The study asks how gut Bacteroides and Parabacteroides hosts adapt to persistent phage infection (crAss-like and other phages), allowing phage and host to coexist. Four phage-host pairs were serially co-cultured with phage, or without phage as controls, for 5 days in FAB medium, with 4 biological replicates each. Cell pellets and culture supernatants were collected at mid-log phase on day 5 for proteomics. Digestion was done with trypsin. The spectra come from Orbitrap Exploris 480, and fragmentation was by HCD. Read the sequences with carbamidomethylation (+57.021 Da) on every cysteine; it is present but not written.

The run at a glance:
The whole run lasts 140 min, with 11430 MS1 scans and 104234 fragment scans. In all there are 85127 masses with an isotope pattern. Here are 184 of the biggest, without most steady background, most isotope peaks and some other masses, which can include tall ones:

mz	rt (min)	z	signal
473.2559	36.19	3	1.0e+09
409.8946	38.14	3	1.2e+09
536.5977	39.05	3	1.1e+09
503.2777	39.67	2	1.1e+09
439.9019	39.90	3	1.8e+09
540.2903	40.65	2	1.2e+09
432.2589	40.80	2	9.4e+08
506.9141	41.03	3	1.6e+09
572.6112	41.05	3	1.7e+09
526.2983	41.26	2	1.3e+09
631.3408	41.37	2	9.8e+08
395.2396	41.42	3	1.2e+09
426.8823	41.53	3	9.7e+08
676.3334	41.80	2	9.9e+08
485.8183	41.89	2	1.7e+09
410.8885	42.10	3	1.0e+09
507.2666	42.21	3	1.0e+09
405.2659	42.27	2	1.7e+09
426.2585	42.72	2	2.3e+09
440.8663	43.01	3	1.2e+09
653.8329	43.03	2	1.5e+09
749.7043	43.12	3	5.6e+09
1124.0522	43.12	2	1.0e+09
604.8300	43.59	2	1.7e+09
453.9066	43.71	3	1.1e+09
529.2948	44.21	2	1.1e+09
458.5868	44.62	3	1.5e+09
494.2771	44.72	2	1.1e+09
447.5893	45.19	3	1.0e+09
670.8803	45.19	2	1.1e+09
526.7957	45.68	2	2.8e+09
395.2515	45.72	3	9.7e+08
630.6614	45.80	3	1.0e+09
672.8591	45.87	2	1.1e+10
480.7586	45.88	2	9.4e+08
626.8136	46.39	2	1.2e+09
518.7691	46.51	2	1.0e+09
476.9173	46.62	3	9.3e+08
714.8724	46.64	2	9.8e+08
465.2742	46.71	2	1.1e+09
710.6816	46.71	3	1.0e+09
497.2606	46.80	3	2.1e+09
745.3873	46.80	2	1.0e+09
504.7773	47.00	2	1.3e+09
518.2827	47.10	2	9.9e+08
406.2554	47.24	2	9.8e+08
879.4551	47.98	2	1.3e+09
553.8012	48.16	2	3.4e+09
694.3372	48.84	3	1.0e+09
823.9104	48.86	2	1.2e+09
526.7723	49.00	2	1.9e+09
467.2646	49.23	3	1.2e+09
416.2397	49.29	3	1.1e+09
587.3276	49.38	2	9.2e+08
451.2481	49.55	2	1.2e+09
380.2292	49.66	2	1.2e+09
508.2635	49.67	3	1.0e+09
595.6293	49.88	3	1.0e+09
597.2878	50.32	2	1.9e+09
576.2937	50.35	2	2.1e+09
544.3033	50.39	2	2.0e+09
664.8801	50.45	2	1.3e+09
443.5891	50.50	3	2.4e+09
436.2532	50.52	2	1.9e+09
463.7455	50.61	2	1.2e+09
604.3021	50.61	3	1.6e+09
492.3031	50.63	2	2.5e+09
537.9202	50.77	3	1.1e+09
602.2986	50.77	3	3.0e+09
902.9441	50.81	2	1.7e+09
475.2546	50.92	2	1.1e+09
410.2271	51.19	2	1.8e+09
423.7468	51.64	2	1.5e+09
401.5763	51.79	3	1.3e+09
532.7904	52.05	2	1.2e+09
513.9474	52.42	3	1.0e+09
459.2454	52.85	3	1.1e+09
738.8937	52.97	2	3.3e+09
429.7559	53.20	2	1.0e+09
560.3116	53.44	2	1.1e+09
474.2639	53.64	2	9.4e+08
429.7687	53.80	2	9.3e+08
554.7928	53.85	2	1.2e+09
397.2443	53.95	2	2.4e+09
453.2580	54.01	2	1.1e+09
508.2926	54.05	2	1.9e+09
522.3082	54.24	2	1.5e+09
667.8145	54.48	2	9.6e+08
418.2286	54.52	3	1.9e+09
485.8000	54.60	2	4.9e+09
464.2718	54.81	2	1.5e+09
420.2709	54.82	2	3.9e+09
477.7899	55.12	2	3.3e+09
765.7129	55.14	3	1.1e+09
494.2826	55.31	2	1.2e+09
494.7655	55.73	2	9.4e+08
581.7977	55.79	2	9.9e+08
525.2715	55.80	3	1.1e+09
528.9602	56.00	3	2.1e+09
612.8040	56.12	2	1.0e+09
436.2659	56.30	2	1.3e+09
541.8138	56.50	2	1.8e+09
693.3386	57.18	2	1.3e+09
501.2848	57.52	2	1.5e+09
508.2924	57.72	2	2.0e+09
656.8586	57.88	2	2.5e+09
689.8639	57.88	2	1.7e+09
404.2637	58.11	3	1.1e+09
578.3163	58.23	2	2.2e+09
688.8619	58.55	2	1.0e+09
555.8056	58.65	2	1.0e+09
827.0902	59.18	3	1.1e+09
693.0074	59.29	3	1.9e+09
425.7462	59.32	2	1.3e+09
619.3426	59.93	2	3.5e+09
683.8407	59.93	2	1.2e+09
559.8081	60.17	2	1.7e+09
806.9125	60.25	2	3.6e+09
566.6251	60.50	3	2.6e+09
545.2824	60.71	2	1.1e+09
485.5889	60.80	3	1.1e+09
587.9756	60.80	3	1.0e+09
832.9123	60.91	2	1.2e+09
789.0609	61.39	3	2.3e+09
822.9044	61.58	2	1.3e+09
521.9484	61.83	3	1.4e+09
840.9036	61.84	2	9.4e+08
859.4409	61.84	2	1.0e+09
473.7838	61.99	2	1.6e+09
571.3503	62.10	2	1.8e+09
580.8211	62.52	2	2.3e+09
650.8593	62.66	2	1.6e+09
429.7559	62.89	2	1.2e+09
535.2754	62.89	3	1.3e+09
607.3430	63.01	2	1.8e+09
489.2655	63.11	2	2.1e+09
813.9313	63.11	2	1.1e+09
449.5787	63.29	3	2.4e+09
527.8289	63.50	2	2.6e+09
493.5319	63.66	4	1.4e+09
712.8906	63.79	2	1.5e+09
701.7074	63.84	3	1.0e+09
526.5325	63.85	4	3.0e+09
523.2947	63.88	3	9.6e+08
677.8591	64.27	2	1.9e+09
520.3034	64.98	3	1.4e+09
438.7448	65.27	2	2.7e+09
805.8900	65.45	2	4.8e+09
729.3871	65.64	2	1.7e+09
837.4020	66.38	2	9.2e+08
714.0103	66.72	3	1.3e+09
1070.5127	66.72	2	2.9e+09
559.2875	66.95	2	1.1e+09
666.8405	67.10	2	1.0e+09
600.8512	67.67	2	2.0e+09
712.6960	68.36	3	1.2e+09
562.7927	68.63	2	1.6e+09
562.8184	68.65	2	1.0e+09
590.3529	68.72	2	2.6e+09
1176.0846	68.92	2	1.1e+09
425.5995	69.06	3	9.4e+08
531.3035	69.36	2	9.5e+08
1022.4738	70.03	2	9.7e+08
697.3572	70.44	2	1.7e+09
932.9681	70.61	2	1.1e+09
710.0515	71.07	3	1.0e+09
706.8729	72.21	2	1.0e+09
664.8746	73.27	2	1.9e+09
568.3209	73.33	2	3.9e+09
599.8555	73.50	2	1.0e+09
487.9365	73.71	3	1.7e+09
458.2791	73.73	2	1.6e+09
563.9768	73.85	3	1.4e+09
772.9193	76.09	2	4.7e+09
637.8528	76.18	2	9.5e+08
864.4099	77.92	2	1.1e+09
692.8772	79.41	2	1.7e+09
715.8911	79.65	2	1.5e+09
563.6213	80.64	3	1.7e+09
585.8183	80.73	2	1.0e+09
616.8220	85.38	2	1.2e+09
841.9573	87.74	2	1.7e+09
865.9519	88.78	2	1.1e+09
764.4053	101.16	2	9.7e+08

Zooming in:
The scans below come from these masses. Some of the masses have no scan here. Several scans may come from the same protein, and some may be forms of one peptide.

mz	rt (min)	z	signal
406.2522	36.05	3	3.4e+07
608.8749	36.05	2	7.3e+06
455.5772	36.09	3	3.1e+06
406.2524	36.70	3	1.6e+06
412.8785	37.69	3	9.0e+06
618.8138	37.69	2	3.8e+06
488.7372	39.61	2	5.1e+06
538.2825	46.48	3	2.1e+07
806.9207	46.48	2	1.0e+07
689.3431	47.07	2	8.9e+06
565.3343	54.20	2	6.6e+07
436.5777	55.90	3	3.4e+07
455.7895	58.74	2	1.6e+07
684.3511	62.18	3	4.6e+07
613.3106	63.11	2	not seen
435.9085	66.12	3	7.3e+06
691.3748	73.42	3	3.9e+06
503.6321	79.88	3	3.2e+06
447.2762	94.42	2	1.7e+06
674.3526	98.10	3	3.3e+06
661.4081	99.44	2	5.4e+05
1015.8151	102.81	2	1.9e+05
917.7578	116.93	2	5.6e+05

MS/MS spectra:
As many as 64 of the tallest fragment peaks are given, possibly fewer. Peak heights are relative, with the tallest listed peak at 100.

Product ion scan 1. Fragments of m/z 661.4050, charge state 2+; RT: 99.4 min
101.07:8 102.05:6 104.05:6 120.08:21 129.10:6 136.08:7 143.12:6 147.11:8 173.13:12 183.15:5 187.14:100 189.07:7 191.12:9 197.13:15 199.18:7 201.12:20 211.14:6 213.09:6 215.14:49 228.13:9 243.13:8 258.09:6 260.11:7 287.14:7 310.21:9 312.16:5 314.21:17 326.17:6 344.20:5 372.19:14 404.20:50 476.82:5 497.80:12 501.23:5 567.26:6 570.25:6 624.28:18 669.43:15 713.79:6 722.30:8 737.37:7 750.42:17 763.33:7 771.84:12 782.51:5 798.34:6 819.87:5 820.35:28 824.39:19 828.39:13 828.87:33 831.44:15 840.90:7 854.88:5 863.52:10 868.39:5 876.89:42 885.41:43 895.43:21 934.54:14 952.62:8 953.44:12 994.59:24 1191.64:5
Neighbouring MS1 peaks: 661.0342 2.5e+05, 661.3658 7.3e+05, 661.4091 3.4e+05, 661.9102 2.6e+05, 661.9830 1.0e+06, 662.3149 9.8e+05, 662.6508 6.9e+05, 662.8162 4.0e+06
Candidate sequences: {"ITLPDLPGIGVVK": "90%"}
Protein: Dipeptide epimerase (BILFYP9_03031, A0A6N2W2A6, Bacteroides intestinalis)
Peak annotations: y1-H2O = 129.10, y1 = 147.11, a2 = 187.14, b2-H2O = 197.13, b2 = 215.14, GIG internal = 228.13, b3-H2O = 310.21, LPD internal = 326.17, y10++ = 497.80, y7 = 669.43, y8 = 782.51, y10 = 994.59
Probable second peptide in the scan: MGAEAIYDLLAR [z=2] - b2 = 189.07, b3 = 260.11, y6 = 750.42, y8 = 934.54, y11 = 1191.64

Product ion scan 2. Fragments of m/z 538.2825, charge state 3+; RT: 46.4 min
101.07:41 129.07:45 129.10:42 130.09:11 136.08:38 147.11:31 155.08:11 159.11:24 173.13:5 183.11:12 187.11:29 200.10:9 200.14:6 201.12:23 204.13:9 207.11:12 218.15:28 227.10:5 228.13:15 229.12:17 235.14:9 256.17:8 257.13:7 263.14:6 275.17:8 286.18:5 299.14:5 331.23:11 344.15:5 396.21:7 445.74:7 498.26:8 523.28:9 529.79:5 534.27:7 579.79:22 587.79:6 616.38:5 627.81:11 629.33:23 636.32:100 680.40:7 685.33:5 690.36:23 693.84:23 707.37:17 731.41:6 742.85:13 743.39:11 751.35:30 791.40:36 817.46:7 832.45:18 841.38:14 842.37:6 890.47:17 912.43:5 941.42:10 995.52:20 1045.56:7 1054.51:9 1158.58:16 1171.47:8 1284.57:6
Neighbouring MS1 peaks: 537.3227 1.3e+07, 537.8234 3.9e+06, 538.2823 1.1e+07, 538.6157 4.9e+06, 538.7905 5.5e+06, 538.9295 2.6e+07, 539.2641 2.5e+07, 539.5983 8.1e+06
Candidate sequences: {"QLNVTLYYADREK": "80%", "TVALSAYRSSVEMAK": "5%"}
Protein: Helix-turn-helix domain-containing protein (GAN93_01785, A0A7J5JW77, Bacteroides thetaiotaomicron), if the peptide is right
Peak annotations under the best match: a1 = 101.07, y1-H2O = 129.10, y1-NH3 = 130.09, imm Y = 136.08, y1 = 147.11, y9++ = 579.79, y10++ = 629.33, b7 = 832.45, b8 = 995.52, y9 = 1158.58
Probable second peptide in the scan: IDDPENNHSYVIAK [z=3] - y2 = 218.15, b2 = 229.12, y3 = 331.23, b3 = 344.15, y6 = 680.40, y7 = 817.46

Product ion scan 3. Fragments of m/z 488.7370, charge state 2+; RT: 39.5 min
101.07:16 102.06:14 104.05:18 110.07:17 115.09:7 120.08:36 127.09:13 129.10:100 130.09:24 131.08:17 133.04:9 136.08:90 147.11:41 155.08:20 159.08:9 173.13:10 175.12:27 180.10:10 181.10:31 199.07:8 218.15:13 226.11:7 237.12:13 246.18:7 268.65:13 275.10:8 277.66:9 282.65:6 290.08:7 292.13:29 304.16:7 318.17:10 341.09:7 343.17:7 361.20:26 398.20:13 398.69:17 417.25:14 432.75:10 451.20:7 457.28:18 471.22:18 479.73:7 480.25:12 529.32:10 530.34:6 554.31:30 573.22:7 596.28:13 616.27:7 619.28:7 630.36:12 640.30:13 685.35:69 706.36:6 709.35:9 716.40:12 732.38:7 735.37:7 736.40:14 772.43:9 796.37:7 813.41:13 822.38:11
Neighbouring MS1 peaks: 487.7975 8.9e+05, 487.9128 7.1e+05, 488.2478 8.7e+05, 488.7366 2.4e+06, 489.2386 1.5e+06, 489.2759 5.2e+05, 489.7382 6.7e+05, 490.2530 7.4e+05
Candidate sequences: {"YQMHLER": "99%"}
Protein: HU domain-containing protein (DWX27_17610, A0A3E4IKK0, Bacteroides intestinalis)
Peak annotations: imm Q = 101.07, imm E = 102.06, imm M = 104.05, imm H = 110.07, imm Y = 136.08, y1 = 175.12, y4-H2O++ = 268.65, b2-NH3 = 275.10, y4++ = 277.66, b2 = 292.13, y2 = 304.16, y5++ = 343.17, y6-H2O++ = 398.20, y6-NH3++ = 398.69, y3 = 417.25, precursor-H2O++ = 479.73, y4 = 554.31, y5 = 685.35, y6-NH3 = 796.37, y6 = 813.41

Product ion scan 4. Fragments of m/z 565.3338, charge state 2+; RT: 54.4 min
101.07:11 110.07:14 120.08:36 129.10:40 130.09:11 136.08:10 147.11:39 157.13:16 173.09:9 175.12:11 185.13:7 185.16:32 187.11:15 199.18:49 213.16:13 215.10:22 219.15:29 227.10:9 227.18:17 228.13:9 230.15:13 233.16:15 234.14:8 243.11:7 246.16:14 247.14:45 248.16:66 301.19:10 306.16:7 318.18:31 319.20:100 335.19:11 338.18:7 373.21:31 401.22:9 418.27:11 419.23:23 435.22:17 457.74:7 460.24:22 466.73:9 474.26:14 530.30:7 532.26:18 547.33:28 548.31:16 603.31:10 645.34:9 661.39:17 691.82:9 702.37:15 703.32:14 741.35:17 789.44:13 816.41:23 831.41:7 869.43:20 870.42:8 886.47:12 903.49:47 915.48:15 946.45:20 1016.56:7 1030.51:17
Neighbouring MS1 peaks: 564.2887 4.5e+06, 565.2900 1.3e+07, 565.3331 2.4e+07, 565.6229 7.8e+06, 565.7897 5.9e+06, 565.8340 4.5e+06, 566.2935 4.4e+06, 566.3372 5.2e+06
Candidate sequences: {"LLNQLNVSTK": "99%"}
Protein: YbbR-like protein (BILFYP9_04675, A0A6N2XG70, Bacteroides intestinalis)
Peak annotations: imm Q = 101.07, y1-H2O = 129.10, y1-NH3 = 130.09, y1 = 147.11, a2 = 199.18, b2 = 227.18, y2-H2O = 230.15, y2 = 248.16, y3 = 335.19, y5-H2O = 530.30, y5 = 548.31, y6 = 661.39, y7 = 789.44, y8-NH3 = 886.47, y8 = 903.49, y9 = 1016.56
Probable second peptide in the scan: VDVNDLTPEK [z=2] - b2 = 215.10, y3 = 373.21, y4 = 474.26, y7 = 816.41, y8 = 915.48, y9 = 1030.51

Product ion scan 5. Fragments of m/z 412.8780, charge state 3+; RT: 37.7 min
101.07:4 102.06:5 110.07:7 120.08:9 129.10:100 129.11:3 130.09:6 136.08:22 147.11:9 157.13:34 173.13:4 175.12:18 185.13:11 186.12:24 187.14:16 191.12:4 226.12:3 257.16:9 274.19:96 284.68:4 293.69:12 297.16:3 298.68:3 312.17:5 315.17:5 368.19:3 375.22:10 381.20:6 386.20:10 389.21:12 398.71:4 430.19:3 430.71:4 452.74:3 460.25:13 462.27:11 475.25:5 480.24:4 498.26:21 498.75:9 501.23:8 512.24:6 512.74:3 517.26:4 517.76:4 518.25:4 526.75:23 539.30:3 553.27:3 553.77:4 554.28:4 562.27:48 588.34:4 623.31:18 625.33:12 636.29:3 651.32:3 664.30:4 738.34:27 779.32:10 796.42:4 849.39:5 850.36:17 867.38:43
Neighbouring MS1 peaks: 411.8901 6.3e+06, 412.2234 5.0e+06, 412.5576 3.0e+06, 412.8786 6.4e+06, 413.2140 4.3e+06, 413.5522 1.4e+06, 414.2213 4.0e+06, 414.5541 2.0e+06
Candidate sequences: {"IAGKEDYADVR": "99%"}
Protein: Trk system potassium uptake protein TrkA (trkA, A0A6N2WAU7, Bacteroides intestinalis)
Peak annotations: imm E = 102.06, imm R = 129.11, imm Y = 136.08, a2 = 157.13, y1 = 175.12, b2 = 185.13, GK internal = 186.12, y2-NH3 = 257.16, y2 = 274.19, AGKE internal = 386.20, y3 = 389.21, GKED internal = 430.19, y4 = 460.25, y9++ = 526.75, y10-H2O++ = 553.27, y10++ = 562.27, y5 = 623.31, y6 = 738.34, y7-NH3 = 850.36, y7 = 867.38
Probable second peptide in the scan: DKAQAHIEAGAK [z=3] - y1 = 147.11, b3 = 315.17, y5 = 475.25, y6 = 588.34, b6 = 651.32

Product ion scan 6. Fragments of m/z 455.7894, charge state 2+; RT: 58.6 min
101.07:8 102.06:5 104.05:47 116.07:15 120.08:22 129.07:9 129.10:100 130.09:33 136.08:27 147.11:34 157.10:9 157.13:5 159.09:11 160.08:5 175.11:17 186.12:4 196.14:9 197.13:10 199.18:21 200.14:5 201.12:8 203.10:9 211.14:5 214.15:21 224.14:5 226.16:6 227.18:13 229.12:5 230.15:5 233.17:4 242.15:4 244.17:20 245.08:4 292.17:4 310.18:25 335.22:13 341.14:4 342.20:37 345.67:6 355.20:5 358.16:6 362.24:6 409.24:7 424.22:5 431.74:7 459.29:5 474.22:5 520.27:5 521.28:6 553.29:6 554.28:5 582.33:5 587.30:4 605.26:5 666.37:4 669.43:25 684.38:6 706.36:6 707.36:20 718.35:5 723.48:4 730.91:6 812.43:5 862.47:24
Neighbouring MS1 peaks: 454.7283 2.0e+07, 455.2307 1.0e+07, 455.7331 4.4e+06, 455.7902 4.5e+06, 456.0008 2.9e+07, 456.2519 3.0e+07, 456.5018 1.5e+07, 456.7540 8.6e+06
Candidate sequences: {"QIPLLAQK": "85%"}
Protein: YbbR-like protein (BILFYP9_04675, A0A6N2XG70, Bacteroides intestinalis)
Peak annotations: a1 = 101.07, y1-H2O = 129.10, y1-NH3 = 130.09, y1 = 147.11, a2 = 214.15, b2-H2O = 224.14, y4++ = 230.15, b2 = 242.15, y6++ = 335.22, y4 = 459.29, y6 = 669.43

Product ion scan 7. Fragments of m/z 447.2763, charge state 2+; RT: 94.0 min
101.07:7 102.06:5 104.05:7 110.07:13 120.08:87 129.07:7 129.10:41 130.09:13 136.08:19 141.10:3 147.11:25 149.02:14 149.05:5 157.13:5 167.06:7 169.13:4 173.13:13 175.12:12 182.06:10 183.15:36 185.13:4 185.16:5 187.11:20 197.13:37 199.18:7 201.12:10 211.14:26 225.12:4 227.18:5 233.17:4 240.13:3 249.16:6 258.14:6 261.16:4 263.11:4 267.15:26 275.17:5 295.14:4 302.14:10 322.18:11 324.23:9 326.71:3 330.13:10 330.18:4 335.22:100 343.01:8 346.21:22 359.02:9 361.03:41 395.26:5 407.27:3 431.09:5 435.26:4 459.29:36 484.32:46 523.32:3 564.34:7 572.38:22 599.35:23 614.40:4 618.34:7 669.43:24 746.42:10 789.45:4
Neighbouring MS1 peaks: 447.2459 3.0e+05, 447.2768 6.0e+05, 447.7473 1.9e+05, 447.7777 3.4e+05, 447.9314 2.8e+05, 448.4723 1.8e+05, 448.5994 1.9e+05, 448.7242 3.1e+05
Relative to scan 6, this peptide measures about 17.03 Da lighter. The peaks in common include that scan's y1, y4, y6 and y6++. Shifted by that mass: that scan's b2 to 225.12.
Candidate sequences: {"[-17.0265]-QIPLLAQK": "99%"}
Protein: YbbR-like protein (BILFYP9_04675, A0A6N2XG70, Bacteroides intestinalis)
Peak annotations: imm Q = 101.07, y1-H2O = 129.10, y1-NH3 = 130.09, y1 = 147.11, a2 = 197.13, b2 = 225.12, y2-NH3 = 258.14, y2 = 275.17, b3 = 322.18, IPL internal = 324.23, y6-NH3++ = 326.71, y6++ = 335.22, y3 = 346.21, PLLA internal = 395.26, a4 = 407.27, b4 = 435.26, y4 = 459.29, PLLAQ internal = 523.32, y5 = 572.38, y6 = 669.43

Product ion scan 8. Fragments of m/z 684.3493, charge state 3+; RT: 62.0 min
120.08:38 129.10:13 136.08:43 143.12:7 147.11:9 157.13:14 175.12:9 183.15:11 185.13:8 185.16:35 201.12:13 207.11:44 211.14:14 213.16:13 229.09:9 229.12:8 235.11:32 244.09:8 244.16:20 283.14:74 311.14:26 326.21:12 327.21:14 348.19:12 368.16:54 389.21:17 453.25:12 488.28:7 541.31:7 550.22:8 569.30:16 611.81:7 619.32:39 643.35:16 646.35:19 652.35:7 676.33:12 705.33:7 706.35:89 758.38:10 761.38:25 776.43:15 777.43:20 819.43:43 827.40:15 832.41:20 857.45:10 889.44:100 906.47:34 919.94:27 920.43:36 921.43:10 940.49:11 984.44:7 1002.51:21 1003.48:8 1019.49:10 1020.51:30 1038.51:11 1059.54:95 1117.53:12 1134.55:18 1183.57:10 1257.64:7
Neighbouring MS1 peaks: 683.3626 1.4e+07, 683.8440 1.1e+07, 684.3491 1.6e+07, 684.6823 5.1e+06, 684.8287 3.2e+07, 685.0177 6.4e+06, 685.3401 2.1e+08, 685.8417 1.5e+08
Candidate sequences: {"LVSYTETPDKNAPDYLPK": "90%"}
Protein: Chondroitin sulfate ABC exolyase (chonabc_1, A0A6N2X0U7, Bacteroides intestinalis)
Peak annotations: y1-H2O = 129.10, imm Y = 136.08, y1 = 147.11, a2 = 185.16, b2 = 213.16, y2 = 244.16, y16++ = 919.94, y11 = 1257.64
Probable second peptide in the scan: FYGLGADGTVGANK [z=2] - b2 = 311.14, b3 = 368.16, y4 = 389.21, y5 = 488.28, y7 = 646.35, y8 = 761.38, y9 = 832.41, y10 = 889.44, y12 = 1059.54

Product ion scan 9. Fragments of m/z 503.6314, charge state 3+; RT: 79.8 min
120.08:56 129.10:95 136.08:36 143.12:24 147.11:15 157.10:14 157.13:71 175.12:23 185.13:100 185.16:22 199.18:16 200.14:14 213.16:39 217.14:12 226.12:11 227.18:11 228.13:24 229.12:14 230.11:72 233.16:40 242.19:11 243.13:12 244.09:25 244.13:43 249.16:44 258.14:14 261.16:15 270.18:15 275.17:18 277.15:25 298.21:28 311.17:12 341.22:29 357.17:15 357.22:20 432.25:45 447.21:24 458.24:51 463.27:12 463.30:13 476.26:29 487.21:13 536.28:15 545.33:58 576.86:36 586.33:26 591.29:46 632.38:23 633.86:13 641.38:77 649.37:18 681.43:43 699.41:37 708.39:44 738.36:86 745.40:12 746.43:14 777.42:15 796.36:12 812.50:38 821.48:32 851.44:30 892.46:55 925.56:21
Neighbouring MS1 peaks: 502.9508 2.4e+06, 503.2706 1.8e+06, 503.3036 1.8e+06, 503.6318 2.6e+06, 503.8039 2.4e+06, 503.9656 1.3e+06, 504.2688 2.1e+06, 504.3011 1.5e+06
Candidate sequences: {"GGIENLLLLKPGER": "99%"}
Protein: Uncharacterized protein (DW712_13100, A0A414L8J9, Bacteroides intestinalis)
Peak annotations: y1 = 175.12, a3 = 200.14, b3 = 228.13, b4 = 357.17, y4 = 458.24, y10++ = 576.86, y5 = 586.33, y11-H2O++ = 632.38, y11++ = 641.38, y6 = 699.41, y7 = 812.50
Probable second peptide in the scan: GVIFDGFPR [z=2] - b2 = 157.10, b3 = 270.18, y4 = 476.26, y5 = 591.29, y6 = 738.36, y7 = 851.44

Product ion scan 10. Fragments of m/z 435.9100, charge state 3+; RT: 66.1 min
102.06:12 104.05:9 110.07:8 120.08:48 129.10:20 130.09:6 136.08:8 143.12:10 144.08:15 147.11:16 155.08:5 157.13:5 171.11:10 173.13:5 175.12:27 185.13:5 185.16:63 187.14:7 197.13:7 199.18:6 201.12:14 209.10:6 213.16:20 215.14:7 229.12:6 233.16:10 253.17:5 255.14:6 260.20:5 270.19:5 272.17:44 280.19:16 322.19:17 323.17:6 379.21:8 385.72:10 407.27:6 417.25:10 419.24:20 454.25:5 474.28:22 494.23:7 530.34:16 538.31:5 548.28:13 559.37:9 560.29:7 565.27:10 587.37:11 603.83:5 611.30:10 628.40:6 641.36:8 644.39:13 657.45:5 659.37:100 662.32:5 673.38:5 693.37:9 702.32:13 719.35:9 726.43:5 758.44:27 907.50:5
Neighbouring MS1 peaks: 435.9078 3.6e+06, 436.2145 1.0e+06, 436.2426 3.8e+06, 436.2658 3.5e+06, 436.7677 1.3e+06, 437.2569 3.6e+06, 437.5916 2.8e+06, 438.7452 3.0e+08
Candidate sequences: {"LRFGIGNEFPR": "90%"}
Protein: Peptidyl-tRNA hydrolase (pth, A0A414LI91, Bacteroides intestinalis)
Peak annotations: imm E = 102.06, imm F = 120.08, y1 = 175.12, b2-NH3 = 253.17, y2-NH3 = 255.14, b2 = 270.19, y2 = 272.17, y3 = 419.24, b4 = 474.28, y4 = 548.28, a5 = 559.37, b5 = 587.37, b6 = 644.39, y5 = 662.32, y6-NH3 = 702.32, y6 = 719.35, b7 = 758.44

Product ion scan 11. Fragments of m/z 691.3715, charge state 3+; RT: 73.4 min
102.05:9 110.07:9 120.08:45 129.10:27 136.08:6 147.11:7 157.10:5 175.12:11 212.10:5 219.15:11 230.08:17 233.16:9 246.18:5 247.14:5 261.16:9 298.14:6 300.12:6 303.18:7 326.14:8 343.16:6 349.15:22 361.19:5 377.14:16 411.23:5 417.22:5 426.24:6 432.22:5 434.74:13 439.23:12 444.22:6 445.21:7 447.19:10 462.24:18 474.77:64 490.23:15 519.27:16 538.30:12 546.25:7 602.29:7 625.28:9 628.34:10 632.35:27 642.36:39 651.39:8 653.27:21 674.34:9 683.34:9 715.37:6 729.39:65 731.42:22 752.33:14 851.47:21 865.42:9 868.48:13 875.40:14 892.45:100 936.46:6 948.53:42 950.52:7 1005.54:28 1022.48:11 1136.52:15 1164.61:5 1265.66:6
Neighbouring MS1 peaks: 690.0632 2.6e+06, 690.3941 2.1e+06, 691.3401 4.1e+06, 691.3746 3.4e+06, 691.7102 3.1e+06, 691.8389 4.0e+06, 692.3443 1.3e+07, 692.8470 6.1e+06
Candidate sequences: {"GVPNNIVITSEPPSELHIR": "90%"}
Protein: YbbR-like protein (BILFYP9_04675, A0A6N2XG70, Bacteroides intestinalis)
Peak annotations: imm E = 102.05, imm H = 110.07, a2 = 129.10, b2 = 157.10, y1 = 175.12, PNN internal = 326.14, y7++ = 426.24, PNNI internal = 439.23, y8++ = 474.77, PNNIV internal = 538.30, PNNIVI internal = 651.39, y7 = 851.47, y8 = 948.53, y10 = 1164.61, y11 = 1265.66
Probable second peptide in the scan: GGDFLYSPIEQR [z=2] - b3 = 230.08, y2 = 303.18, b4 = 377.14, y3 = 432.22, b5 = 490.23, y5 = 642.36, y6 = 729.39, y7 = 892.45, y8 = 1005.54

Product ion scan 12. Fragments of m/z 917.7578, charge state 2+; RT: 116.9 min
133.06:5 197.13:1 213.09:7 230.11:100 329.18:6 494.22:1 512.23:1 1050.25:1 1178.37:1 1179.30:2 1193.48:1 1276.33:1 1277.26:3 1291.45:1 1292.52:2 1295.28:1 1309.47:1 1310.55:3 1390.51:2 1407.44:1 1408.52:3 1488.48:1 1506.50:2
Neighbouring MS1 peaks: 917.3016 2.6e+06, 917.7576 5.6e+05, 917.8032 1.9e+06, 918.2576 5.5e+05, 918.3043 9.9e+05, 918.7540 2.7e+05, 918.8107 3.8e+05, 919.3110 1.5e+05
Candidate sequences: unassigned

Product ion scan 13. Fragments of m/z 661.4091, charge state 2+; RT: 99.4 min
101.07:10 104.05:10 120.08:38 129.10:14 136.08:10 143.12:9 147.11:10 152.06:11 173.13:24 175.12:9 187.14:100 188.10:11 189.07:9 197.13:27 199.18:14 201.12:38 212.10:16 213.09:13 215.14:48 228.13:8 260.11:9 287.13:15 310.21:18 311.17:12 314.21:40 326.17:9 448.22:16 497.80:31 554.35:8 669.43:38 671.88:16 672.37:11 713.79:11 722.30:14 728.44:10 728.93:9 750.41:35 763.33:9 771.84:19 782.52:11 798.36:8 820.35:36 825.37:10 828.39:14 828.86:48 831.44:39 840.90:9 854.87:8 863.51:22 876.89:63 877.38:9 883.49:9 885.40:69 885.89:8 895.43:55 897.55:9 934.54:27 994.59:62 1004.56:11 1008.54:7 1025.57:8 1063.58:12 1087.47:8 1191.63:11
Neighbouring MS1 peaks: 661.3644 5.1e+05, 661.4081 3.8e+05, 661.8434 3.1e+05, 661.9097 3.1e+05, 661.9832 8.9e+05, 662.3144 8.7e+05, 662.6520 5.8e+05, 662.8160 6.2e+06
Same precursor as scan 1 and at about the same time. Shared peaks include scan 1's b2, y1, y7, y8, y10 and y10++.
Candidate sequences: {"ITLPDLPGIGVVK": "99%"}
Protein: Dipeptide epimerase (BILFYP9_03031, A0A6N2W2A6, Bacteroides intestinalis)
Peak annotations: y1-H2O = 129.10, y1 = 147.11, a2 = 187.14, b2-H2O = 197.13, b2 = 215.14, GIG internal = 228.13, b3-H2O = 310.21, LPD internal = 326.17, y10++ = 497.80, y11++ = 554.35, y7 = 669.43, y8 = 782.52, y10 = 994.59
Probable second peptide in the scan: MGAEAIYDLLAR [z=2] - y1 = 175.12, b2 = 189.07, b3 = 260.11, y6 = 750.41, y8 = 934.54, y9 = 1063.58, y11 = 1191.63

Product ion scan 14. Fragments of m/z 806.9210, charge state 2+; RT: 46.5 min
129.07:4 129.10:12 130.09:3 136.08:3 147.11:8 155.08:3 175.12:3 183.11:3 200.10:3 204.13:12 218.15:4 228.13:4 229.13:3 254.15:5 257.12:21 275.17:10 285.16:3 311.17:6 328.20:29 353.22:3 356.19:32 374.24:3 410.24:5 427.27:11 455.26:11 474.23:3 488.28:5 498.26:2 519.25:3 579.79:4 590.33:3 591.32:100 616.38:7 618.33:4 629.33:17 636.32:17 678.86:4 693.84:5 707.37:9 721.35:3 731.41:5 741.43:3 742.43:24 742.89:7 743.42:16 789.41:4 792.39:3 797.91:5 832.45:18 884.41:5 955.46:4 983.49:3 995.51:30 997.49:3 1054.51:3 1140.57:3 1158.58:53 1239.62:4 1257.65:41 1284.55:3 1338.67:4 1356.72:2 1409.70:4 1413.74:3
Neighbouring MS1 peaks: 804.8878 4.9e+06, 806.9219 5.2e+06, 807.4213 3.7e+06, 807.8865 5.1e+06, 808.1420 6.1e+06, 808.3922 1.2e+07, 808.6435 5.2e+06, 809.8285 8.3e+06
Candidate sequences: {"QLNVTLYYADREK": "98%"}
Protein: Helix-turn-helix domain-containing protein (GAN93_01785, A0A7J5JW77, Bacteroides thetaiotaomicron)
Peak annotations: y1-H2O = 129.10, y1-NH3 = 130.09, imm Y = 136.08, y1 = 147.11, LN internal = 228.13, a3 = 328.20, b3 = 356.19, a4 = 427.27, b4 = 455.26, y9++ = 579.79, y5 = 618.33, y10++ = 629.33, y12++ = 742.89, precursor-H2O++ = 797.91, b7 = 832.45, b8 = 995.51, y9-H2O = 1140.57, y9 = 1158.58, y10 = 1257.65

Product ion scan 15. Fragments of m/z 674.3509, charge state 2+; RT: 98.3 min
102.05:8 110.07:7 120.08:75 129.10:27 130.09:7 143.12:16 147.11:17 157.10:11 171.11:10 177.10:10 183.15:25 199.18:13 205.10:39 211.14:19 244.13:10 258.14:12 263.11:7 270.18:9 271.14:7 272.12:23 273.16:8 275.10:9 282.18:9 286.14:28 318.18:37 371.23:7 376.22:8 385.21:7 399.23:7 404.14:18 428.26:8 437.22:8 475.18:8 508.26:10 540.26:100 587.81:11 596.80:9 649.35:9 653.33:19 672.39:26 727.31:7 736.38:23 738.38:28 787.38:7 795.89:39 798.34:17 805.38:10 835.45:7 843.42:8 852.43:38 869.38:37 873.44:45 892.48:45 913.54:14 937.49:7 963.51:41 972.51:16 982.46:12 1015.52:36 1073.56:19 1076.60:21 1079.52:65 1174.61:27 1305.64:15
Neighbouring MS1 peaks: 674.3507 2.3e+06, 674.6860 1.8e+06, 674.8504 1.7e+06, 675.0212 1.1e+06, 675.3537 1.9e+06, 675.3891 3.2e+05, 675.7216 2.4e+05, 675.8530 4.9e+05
Candidate sequences: no peptide assigned
Some peaks fit a peptide that may have been co-isolated: FGILDGLMTTVHSTTATQK [z=3] - y1 = 147.11, b2 = 205.10, b3 = 318.18, y3 = 376.22, y6 = 649.35, y7 = 736.38, y8 = 873.44, y9 = 972.51, y10 = 1073.56, y11 = 1174.61, y12 = 1305.64

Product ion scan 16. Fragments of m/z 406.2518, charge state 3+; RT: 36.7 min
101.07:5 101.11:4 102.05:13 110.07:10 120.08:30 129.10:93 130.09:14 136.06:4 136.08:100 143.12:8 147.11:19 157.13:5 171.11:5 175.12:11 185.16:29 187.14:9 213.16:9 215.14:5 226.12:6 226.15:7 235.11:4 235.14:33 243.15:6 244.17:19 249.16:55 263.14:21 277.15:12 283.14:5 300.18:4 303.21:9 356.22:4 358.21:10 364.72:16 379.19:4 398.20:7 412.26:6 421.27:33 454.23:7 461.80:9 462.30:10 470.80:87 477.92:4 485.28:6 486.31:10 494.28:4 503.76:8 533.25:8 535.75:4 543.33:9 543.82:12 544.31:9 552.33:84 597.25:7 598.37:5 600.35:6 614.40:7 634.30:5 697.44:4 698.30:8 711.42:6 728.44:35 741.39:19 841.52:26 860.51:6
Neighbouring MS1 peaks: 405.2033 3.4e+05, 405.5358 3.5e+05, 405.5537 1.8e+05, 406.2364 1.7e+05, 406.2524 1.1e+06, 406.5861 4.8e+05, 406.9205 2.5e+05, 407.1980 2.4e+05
Candidate sequences: {"LYVINKKNPK": "99%"}
Protein: Large ribosomal subunit protein bL36 (rpmJ, A0A3E4L1X9, Bacteroides intestinalis)
Peak annotations: imm K = 101.11, y1-H2O = 129.10, y1-NH3 = 130.09, imm Y = 136.08, y1 = 147.11, VI-CO internal = 185.16, VI internal = 213.16, y2-H2O = 226.15, y4-NH3++ = 235.14, NK internal = 243.15, y2 = 244.17, a2 = 249.16, YV internal = 263.14, b2 = 277.15, y3 = 358.21, y6++ = 364.72, y7++ = 421.27, y8++ = 470.80, NKKN internal = 485.28, y4 = 486.31, y9-NH3++ = 543.82, y9++ = 552.33, y5 = 614.40, y6 = 728.44, y7 = 841.52

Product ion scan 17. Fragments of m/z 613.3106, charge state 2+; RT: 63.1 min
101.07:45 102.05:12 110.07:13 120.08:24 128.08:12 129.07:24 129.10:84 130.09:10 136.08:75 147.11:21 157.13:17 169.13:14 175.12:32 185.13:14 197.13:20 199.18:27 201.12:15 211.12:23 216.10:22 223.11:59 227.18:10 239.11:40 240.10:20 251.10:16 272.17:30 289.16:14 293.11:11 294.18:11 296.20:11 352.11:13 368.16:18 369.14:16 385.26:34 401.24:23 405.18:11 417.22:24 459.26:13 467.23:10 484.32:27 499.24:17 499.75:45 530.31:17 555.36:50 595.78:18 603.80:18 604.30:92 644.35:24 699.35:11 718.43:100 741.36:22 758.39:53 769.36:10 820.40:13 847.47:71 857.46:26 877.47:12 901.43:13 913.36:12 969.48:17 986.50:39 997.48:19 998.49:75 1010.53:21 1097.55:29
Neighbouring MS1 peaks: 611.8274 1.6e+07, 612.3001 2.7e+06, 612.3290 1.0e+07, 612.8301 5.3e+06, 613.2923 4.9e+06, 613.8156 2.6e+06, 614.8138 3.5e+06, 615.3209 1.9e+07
Candidate sequences: {"GASYEYAVLPR": "90%"}
Protein: Chondroitin sulfate ABC exolyase (chonabc_1, A0A6N2X0U7, Bacteroides intestinalis)
Peak annotations: a2 = 101.07, imm E = 102.05, b2 = 129.07, imm Y = 136.08, y1 = 175.12, b3 = 216.10, y2 = 272.17, y3 = 385.26, y4 = 484.32, y5 = 555.36, y6 = 718.43, y7 = 847.47, y8 = 1010.53

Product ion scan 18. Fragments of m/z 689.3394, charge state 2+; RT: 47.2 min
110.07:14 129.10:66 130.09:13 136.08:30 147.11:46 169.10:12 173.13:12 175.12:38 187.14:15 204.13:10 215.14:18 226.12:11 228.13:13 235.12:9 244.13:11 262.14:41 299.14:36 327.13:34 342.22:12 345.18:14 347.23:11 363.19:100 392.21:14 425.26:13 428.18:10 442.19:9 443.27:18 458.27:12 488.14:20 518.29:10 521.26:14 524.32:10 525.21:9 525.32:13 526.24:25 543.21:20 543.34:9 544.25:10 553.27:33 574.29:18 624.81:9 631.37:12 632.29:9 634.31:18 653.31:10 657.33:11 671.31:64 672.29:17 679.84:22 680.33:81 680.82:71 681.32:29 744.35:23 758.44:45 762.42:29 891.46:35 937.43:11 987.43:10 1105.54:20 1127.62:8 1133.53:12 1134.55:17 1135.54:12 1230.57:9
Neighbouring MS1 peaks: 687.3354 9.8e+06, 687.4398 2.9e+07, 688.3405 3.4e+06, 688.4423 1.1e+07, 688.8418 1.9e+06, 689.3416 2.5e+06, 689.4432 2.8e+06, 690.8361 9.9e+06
Candidate sequences: {"ENDKEMIETIR": "99%"}
Protein: Dipeptide epimerase (BILFYP9_03031, A0A6N2W2A6, Bacteroides intestinalis)
Peak annotations: y1 = 175.12, y4 = 518.29, y10++ = 624.81, y5 = 631.37, precursor-H2O++ = 680.33, precursor-NH3++ = 680.82, y6 = 762.42, y7 = 891.46

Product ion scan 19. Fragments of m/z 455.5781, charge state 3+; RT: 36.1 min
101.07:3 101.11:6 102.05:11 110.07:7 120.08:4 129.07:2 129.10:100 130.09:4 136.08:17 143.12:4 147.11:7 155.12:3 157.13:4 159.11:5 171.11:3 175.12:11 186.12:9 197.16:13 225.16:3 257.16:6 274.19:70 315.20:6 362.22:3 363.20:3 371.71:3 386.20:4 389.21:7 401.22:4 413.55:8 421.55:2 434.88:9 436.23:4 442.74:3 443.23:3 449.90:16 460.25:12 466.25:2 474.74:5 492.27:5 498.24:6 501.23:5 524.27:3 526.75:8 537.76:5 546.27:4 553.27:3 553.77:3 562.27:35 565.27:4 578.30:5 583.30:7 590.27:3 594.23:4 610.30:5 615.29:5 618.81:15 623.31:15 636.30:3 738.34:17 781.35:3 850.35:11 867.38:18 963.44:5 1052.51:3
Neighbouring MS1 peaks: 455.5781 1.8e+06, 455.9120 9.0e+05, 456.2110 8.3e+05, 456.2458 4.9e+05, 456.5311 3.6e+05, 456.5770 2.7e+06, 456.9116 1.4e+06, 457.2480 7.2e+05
Against scan 5, the neutral mass is about 128.10 Da heavier. Recurring here: scan 5's y2, y3, y4, y5, y6, y7, y9++ and y10++.
Candidate sequences: {"KIAGKEDYADVR": "99%"}
Protein: Trk system potassium uptake protein TrkA (trkA, A0A6N2WAU7, Bacteroides intestinalis)
Peak annotations: AG-CO internal = 101.07, a1 = 101.11, imm E = 102.05, AG internal = 129.07, imm Y = 136.08, y1 = 175.12, GK internal = 186.12, b2-NH3 = 225.16, y2-NH3 = 257.16, y2 = 274.19, b7-NH3++ = 363.20, b7++ = 371.71, AGKE internal = 386.20, y3 = 389.21, precursor-NH3+++ = 449.90, y4 = 460.25, y8++ = 498.24, y9++ = 526.75, b10-NH3++ = 537.76, b10++ = 546.27, y10-H2O++ = 553.27, y10-H2O++ isotope = 553.77, y10++ = 562.27, y11-NH3++ = 610.30, y11++ = 618.81, y5 = 623.31, y6 = 738.34, y7-NH3 = 850.35, y7 = 867.38, y9 = 1052.51

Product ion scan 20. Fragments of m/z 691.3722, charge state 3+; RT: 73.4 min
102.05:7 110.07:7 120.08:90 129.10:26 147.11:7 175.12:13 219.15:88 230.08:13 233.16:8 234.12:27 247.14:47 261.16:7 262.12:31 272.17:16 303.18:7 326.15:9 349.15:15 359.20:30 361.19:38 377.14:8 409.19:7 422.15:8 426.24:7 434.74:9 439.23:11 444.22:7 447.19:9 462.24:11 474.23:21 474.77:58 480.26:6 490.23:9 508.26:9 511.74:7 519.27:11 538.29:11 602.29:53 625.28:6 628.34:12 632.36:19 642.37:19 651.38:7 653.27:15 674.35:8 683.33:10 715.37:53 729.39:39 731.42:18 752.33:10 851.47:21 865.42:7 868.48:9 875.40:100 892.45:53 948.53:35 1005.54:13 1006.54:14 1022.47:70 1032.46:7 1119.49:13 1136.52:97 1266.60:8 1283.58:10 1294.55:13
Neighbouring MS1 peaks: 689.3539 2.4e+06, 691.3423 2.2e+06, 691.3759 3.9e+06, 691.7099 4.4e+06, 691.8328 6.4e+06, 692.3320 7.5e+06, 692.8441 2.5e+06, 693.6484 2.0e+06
The same precursor as scan 11 and at about the same time. Recurring here: scan 11's y1, y7, y7++, y8 and y8++.
Candidate sequences: {"GVPNNIVITSEPPSELHIR": "60%"}
Protein: YbbR-like protein (BILFYP9_04675, A0A6N2XG70, Bacteroides intestinalis), if the peptide is right
Peak annotations: imm E = 102.05, imm H = 110.07, a2 = 129.10, y1 = 175.12, y7++ = 426.24, y8++ = 474.77, y7 = 851.47, y8 = 948.53
Probable second peptide in the scan: VFNFCIQDSPR [z=2] - b2 = 247.14, y2 = 272.17, y3 = 359.20, b3 = 361.19, y4 = 474.23, b4 = 508.26, y5 = 602.29, y6 = 715.37, y7 = 875.40, y8 = 1022.47, y9 = 1136.52, y10 = 1283.58

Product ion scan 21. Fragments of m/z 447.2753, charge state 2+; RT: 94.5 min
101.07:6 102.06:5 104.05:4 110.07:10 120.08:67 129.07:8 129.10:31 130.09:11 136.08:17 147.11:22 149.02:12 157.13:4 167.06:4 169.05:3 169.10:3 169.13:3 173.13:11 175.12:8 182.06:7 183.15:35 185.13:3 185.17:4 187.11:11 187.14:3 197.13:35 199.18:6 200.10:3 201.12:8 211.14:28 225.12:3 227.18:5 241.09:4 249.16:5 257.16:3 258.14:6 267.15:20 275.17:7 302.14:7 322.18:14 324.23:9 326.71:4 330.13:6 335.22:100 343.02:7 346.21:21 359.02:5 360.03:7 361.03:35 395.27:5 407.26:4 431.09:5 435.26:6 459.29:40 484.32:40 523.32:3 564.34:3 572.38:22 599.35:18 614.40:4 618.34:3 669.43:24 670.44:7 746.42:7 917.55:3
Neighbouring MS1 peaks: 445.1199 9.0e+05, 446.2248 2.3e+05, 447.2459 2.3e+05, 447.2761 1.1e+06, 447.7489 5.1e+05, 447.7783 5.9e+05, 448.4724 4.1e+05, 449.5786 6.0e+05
The same precursor as scan 7 and at about the same time. Recurring here: scan 7's b4, y1, y2, y3, y4, y5, y6 and y6++.
Candidate sequences: {"[-17.0265]-QIPLLAQK": "99%"}
Protein: YbbR-like protein (BILFYP9_04675, A0A6N2XG70, Bacteroides intestinalis)
Peak annotations: imm Q = 101.07, y1-H2O = 129.10, y1-NH3 = 130.09, y1 = 147.11, a2 = 197.13, b2 = 225.12, y2-H2O = 257.16, y2-NH3 = 258.14, y2 = 275.17, b3 = 322.18, IPL internal = 324.23, y6-NH3++ = 326.71, y6++ = 335.22, y3 = 346.21, PLLA internal = 395.27, a4 = 407.26, b4 = 435.26, y4 = 459.29, PLLAQ internal = 523.32, y5 = 572.38, y6 = 669.43

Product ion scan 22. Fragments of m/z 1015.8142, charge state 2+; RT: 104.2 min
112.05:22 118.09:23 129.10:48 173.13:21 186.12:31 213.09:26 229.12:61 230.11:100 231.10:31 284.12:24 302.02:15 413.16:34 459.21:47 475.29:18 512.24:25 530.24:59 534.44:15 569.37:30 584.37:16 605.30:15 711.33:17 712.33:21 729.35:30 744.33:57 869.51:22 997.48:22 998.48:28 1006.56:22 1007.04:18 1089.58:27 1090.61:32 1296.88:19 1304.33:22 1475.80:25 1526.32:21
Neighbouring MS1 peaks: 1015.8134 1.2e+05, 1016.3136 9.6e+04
Candidate sequences: unknown

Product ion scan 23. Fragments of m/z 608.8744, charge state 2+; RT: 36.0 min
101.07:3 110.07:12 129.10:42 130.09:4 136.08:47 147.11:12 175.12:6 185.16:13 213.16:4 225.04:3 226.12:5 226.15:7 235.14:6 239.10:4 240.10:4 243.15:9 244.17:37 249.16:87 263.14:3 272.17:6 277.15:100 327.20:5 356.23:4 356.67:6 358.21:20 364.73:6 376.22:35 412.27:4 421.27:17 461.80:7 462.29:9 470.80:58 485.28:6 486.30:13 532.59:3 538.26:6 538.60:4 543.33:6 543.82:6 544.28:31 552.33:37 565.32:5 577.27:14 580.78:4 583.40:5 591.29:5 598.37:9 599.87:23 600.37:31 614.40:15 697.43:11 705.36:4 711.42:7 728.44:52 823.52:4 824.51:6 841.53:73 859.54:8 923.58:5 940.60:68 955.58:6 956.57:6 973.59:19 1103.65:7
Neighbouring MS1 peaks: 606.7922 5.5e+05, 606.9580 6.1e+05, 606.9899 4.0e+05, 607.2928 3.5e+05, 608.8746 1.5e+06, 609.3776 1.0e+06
Same neutral mass as scan 16, in a different charge state. Shared peaks include that scan's y4, y5, y6, y6++, y7, y7++, y8++ and y9++.
Candidate sequences: {"LYVINKKNPK": "99%"}
Protein: Large ribosomal subunit protein bL36 (rpmJ, A0A3E4L1X9, Bacteroides intestinalis)
Peak annotations: y1-H2O = 129.10, y1-NH3 = 130.09, imm Y = 136.08, y1 = 147.11, VI-CO internal = 185.16, VI internal = 213.16, y2-H2O = 226.15, YV-CO internal = 235.14, NK internal = 243.15, y2 = 244.17, a2 = 249.16, YV internal = 263.14, b2 = 277.15, VIN internal = 327.20, INK internal = 356.23, y3 = 358.21, y6++ = 364.73, b3 = 376.22, y7++ = 421.27, y8++ = 470.80, y4 = 486.30, y9-NH3++ = 543.82, y9++ = 552.33, precursor-H2O++ = 599.87, precursor-H2O++ isotope = 600.37, y5 = 614.40, y6 = 728.44, y7-NH3 = 824.51, y7 = 841.53, b7 = 859.54, y8-NH3 = 923.58, y8 = 940.60, b8 = 973.59

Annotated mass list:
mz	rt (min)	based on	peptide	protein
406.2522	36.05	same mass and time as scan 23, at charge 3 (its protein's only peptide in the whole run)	LYVINKKNPK	rpmJ (rests on one peptide)
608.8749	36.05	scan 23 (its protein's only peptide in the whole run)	LYVINKKNPK	rpmJ (rests on one peptide)
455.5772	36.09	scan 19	KIAGKEDYADVR	trkA
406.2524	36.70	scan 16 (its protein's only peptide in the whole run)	LYVINKKNPK	rpmJ (rests on one peptide)
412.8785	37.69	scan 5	IAGKEDYADVR	trkA
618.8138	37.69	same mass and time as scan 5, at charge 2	IAGKEDYADVR	trkA
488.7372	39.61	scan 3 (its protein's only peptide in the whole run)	YQMHLER	HU domain-containing protein (A0A3E4IKK0) (rests on one peptide)
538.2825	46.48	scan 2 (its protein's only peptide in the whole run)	QLNVTLYYADREK (uncertain)	Helix-turn-helix domain-containing protein (A0A7J5JW77), if the peptide is right (rests on one peptide)
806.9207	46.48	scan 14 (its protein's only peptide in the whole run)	QLNVTLYYADREK	Helix-turn-helix domain-containing protein (A0A7J5JW77) (rests on one peptide)
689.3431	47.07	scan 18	ENDKEMIETIR	Dipeptide epimerase (A0A6N2W2A6)
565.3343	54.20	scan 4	LLNQLNVSTK	YbbR-like protein (A0A6N2XG70)
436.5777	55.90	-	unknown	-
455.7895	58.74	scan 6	QIPLLAQK	YbbR-like protein (A0A6N2XG70)
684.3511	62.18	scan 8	LVSYTETPDKNAPDYLPK	Chondroitin sulfate ABC exolyase (A0A6N2X0U7)
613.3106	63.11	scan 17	GASYEYAVLPR	Chondroitin sulfate ABC exolyase (A0A6N2X0U7)
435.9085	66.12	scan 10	LRFGIGNEFPR	pth
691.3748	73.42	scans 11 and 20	GVPNNIVITSEPPSELHIR	YbbR-like protein (A0A6N2XG70)
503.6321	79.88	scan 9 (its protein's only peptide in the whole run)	GGIENLLLLKPGER	Uncharacterized protein (A0A414L8J9) (rests on one peptide)
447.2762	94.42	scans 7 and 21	[-17.0265]-QIPLLAQK	YbbR-like protein (A0A6N2XG70)
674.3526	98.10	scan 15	unknown	-
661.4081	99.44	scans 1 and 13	ITLPDLPGIGVVK	Dipeptide epimerase (A0A6N2W2A6)
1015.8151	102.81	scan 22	unknown	-
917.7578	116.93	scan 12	unknown	-

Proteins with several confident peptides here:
- Scans 1, 13 and 18: 2 peptides of Dipeptide epimerase (BILFYP9_03031, A0A6N2W2A6, Bacteroides intestinalis). These scans cover residues 209-219 and 375-387 of its 388 residues.
- Scans 4, 6, 7, 11 and 21: 3 peptides of YbbR-like protein (BILFYP9_04675, A0A6N2XG70, Bacteroides intestinalis). These scans cover residues 65-83, 128-137 and 216-223 of its 338 residues. Scan 20 may belong here too.
- Scans 5 and 19: 2 peptides of Trk system potassium uptake protein TrkA (trkA, A0A6N2WAU7, Bacteroides intestinalis). These scans cover residues 219-230 of its 446 residues.
- Scans 8 and 17: 2 peptides of Chondroitin sulfate ABC exolyase (chonabc_1, A0A6N2X0U7, Bacteroides intestinalis). These scans cover residues 564-581 and 858-868 of its 1028 residues.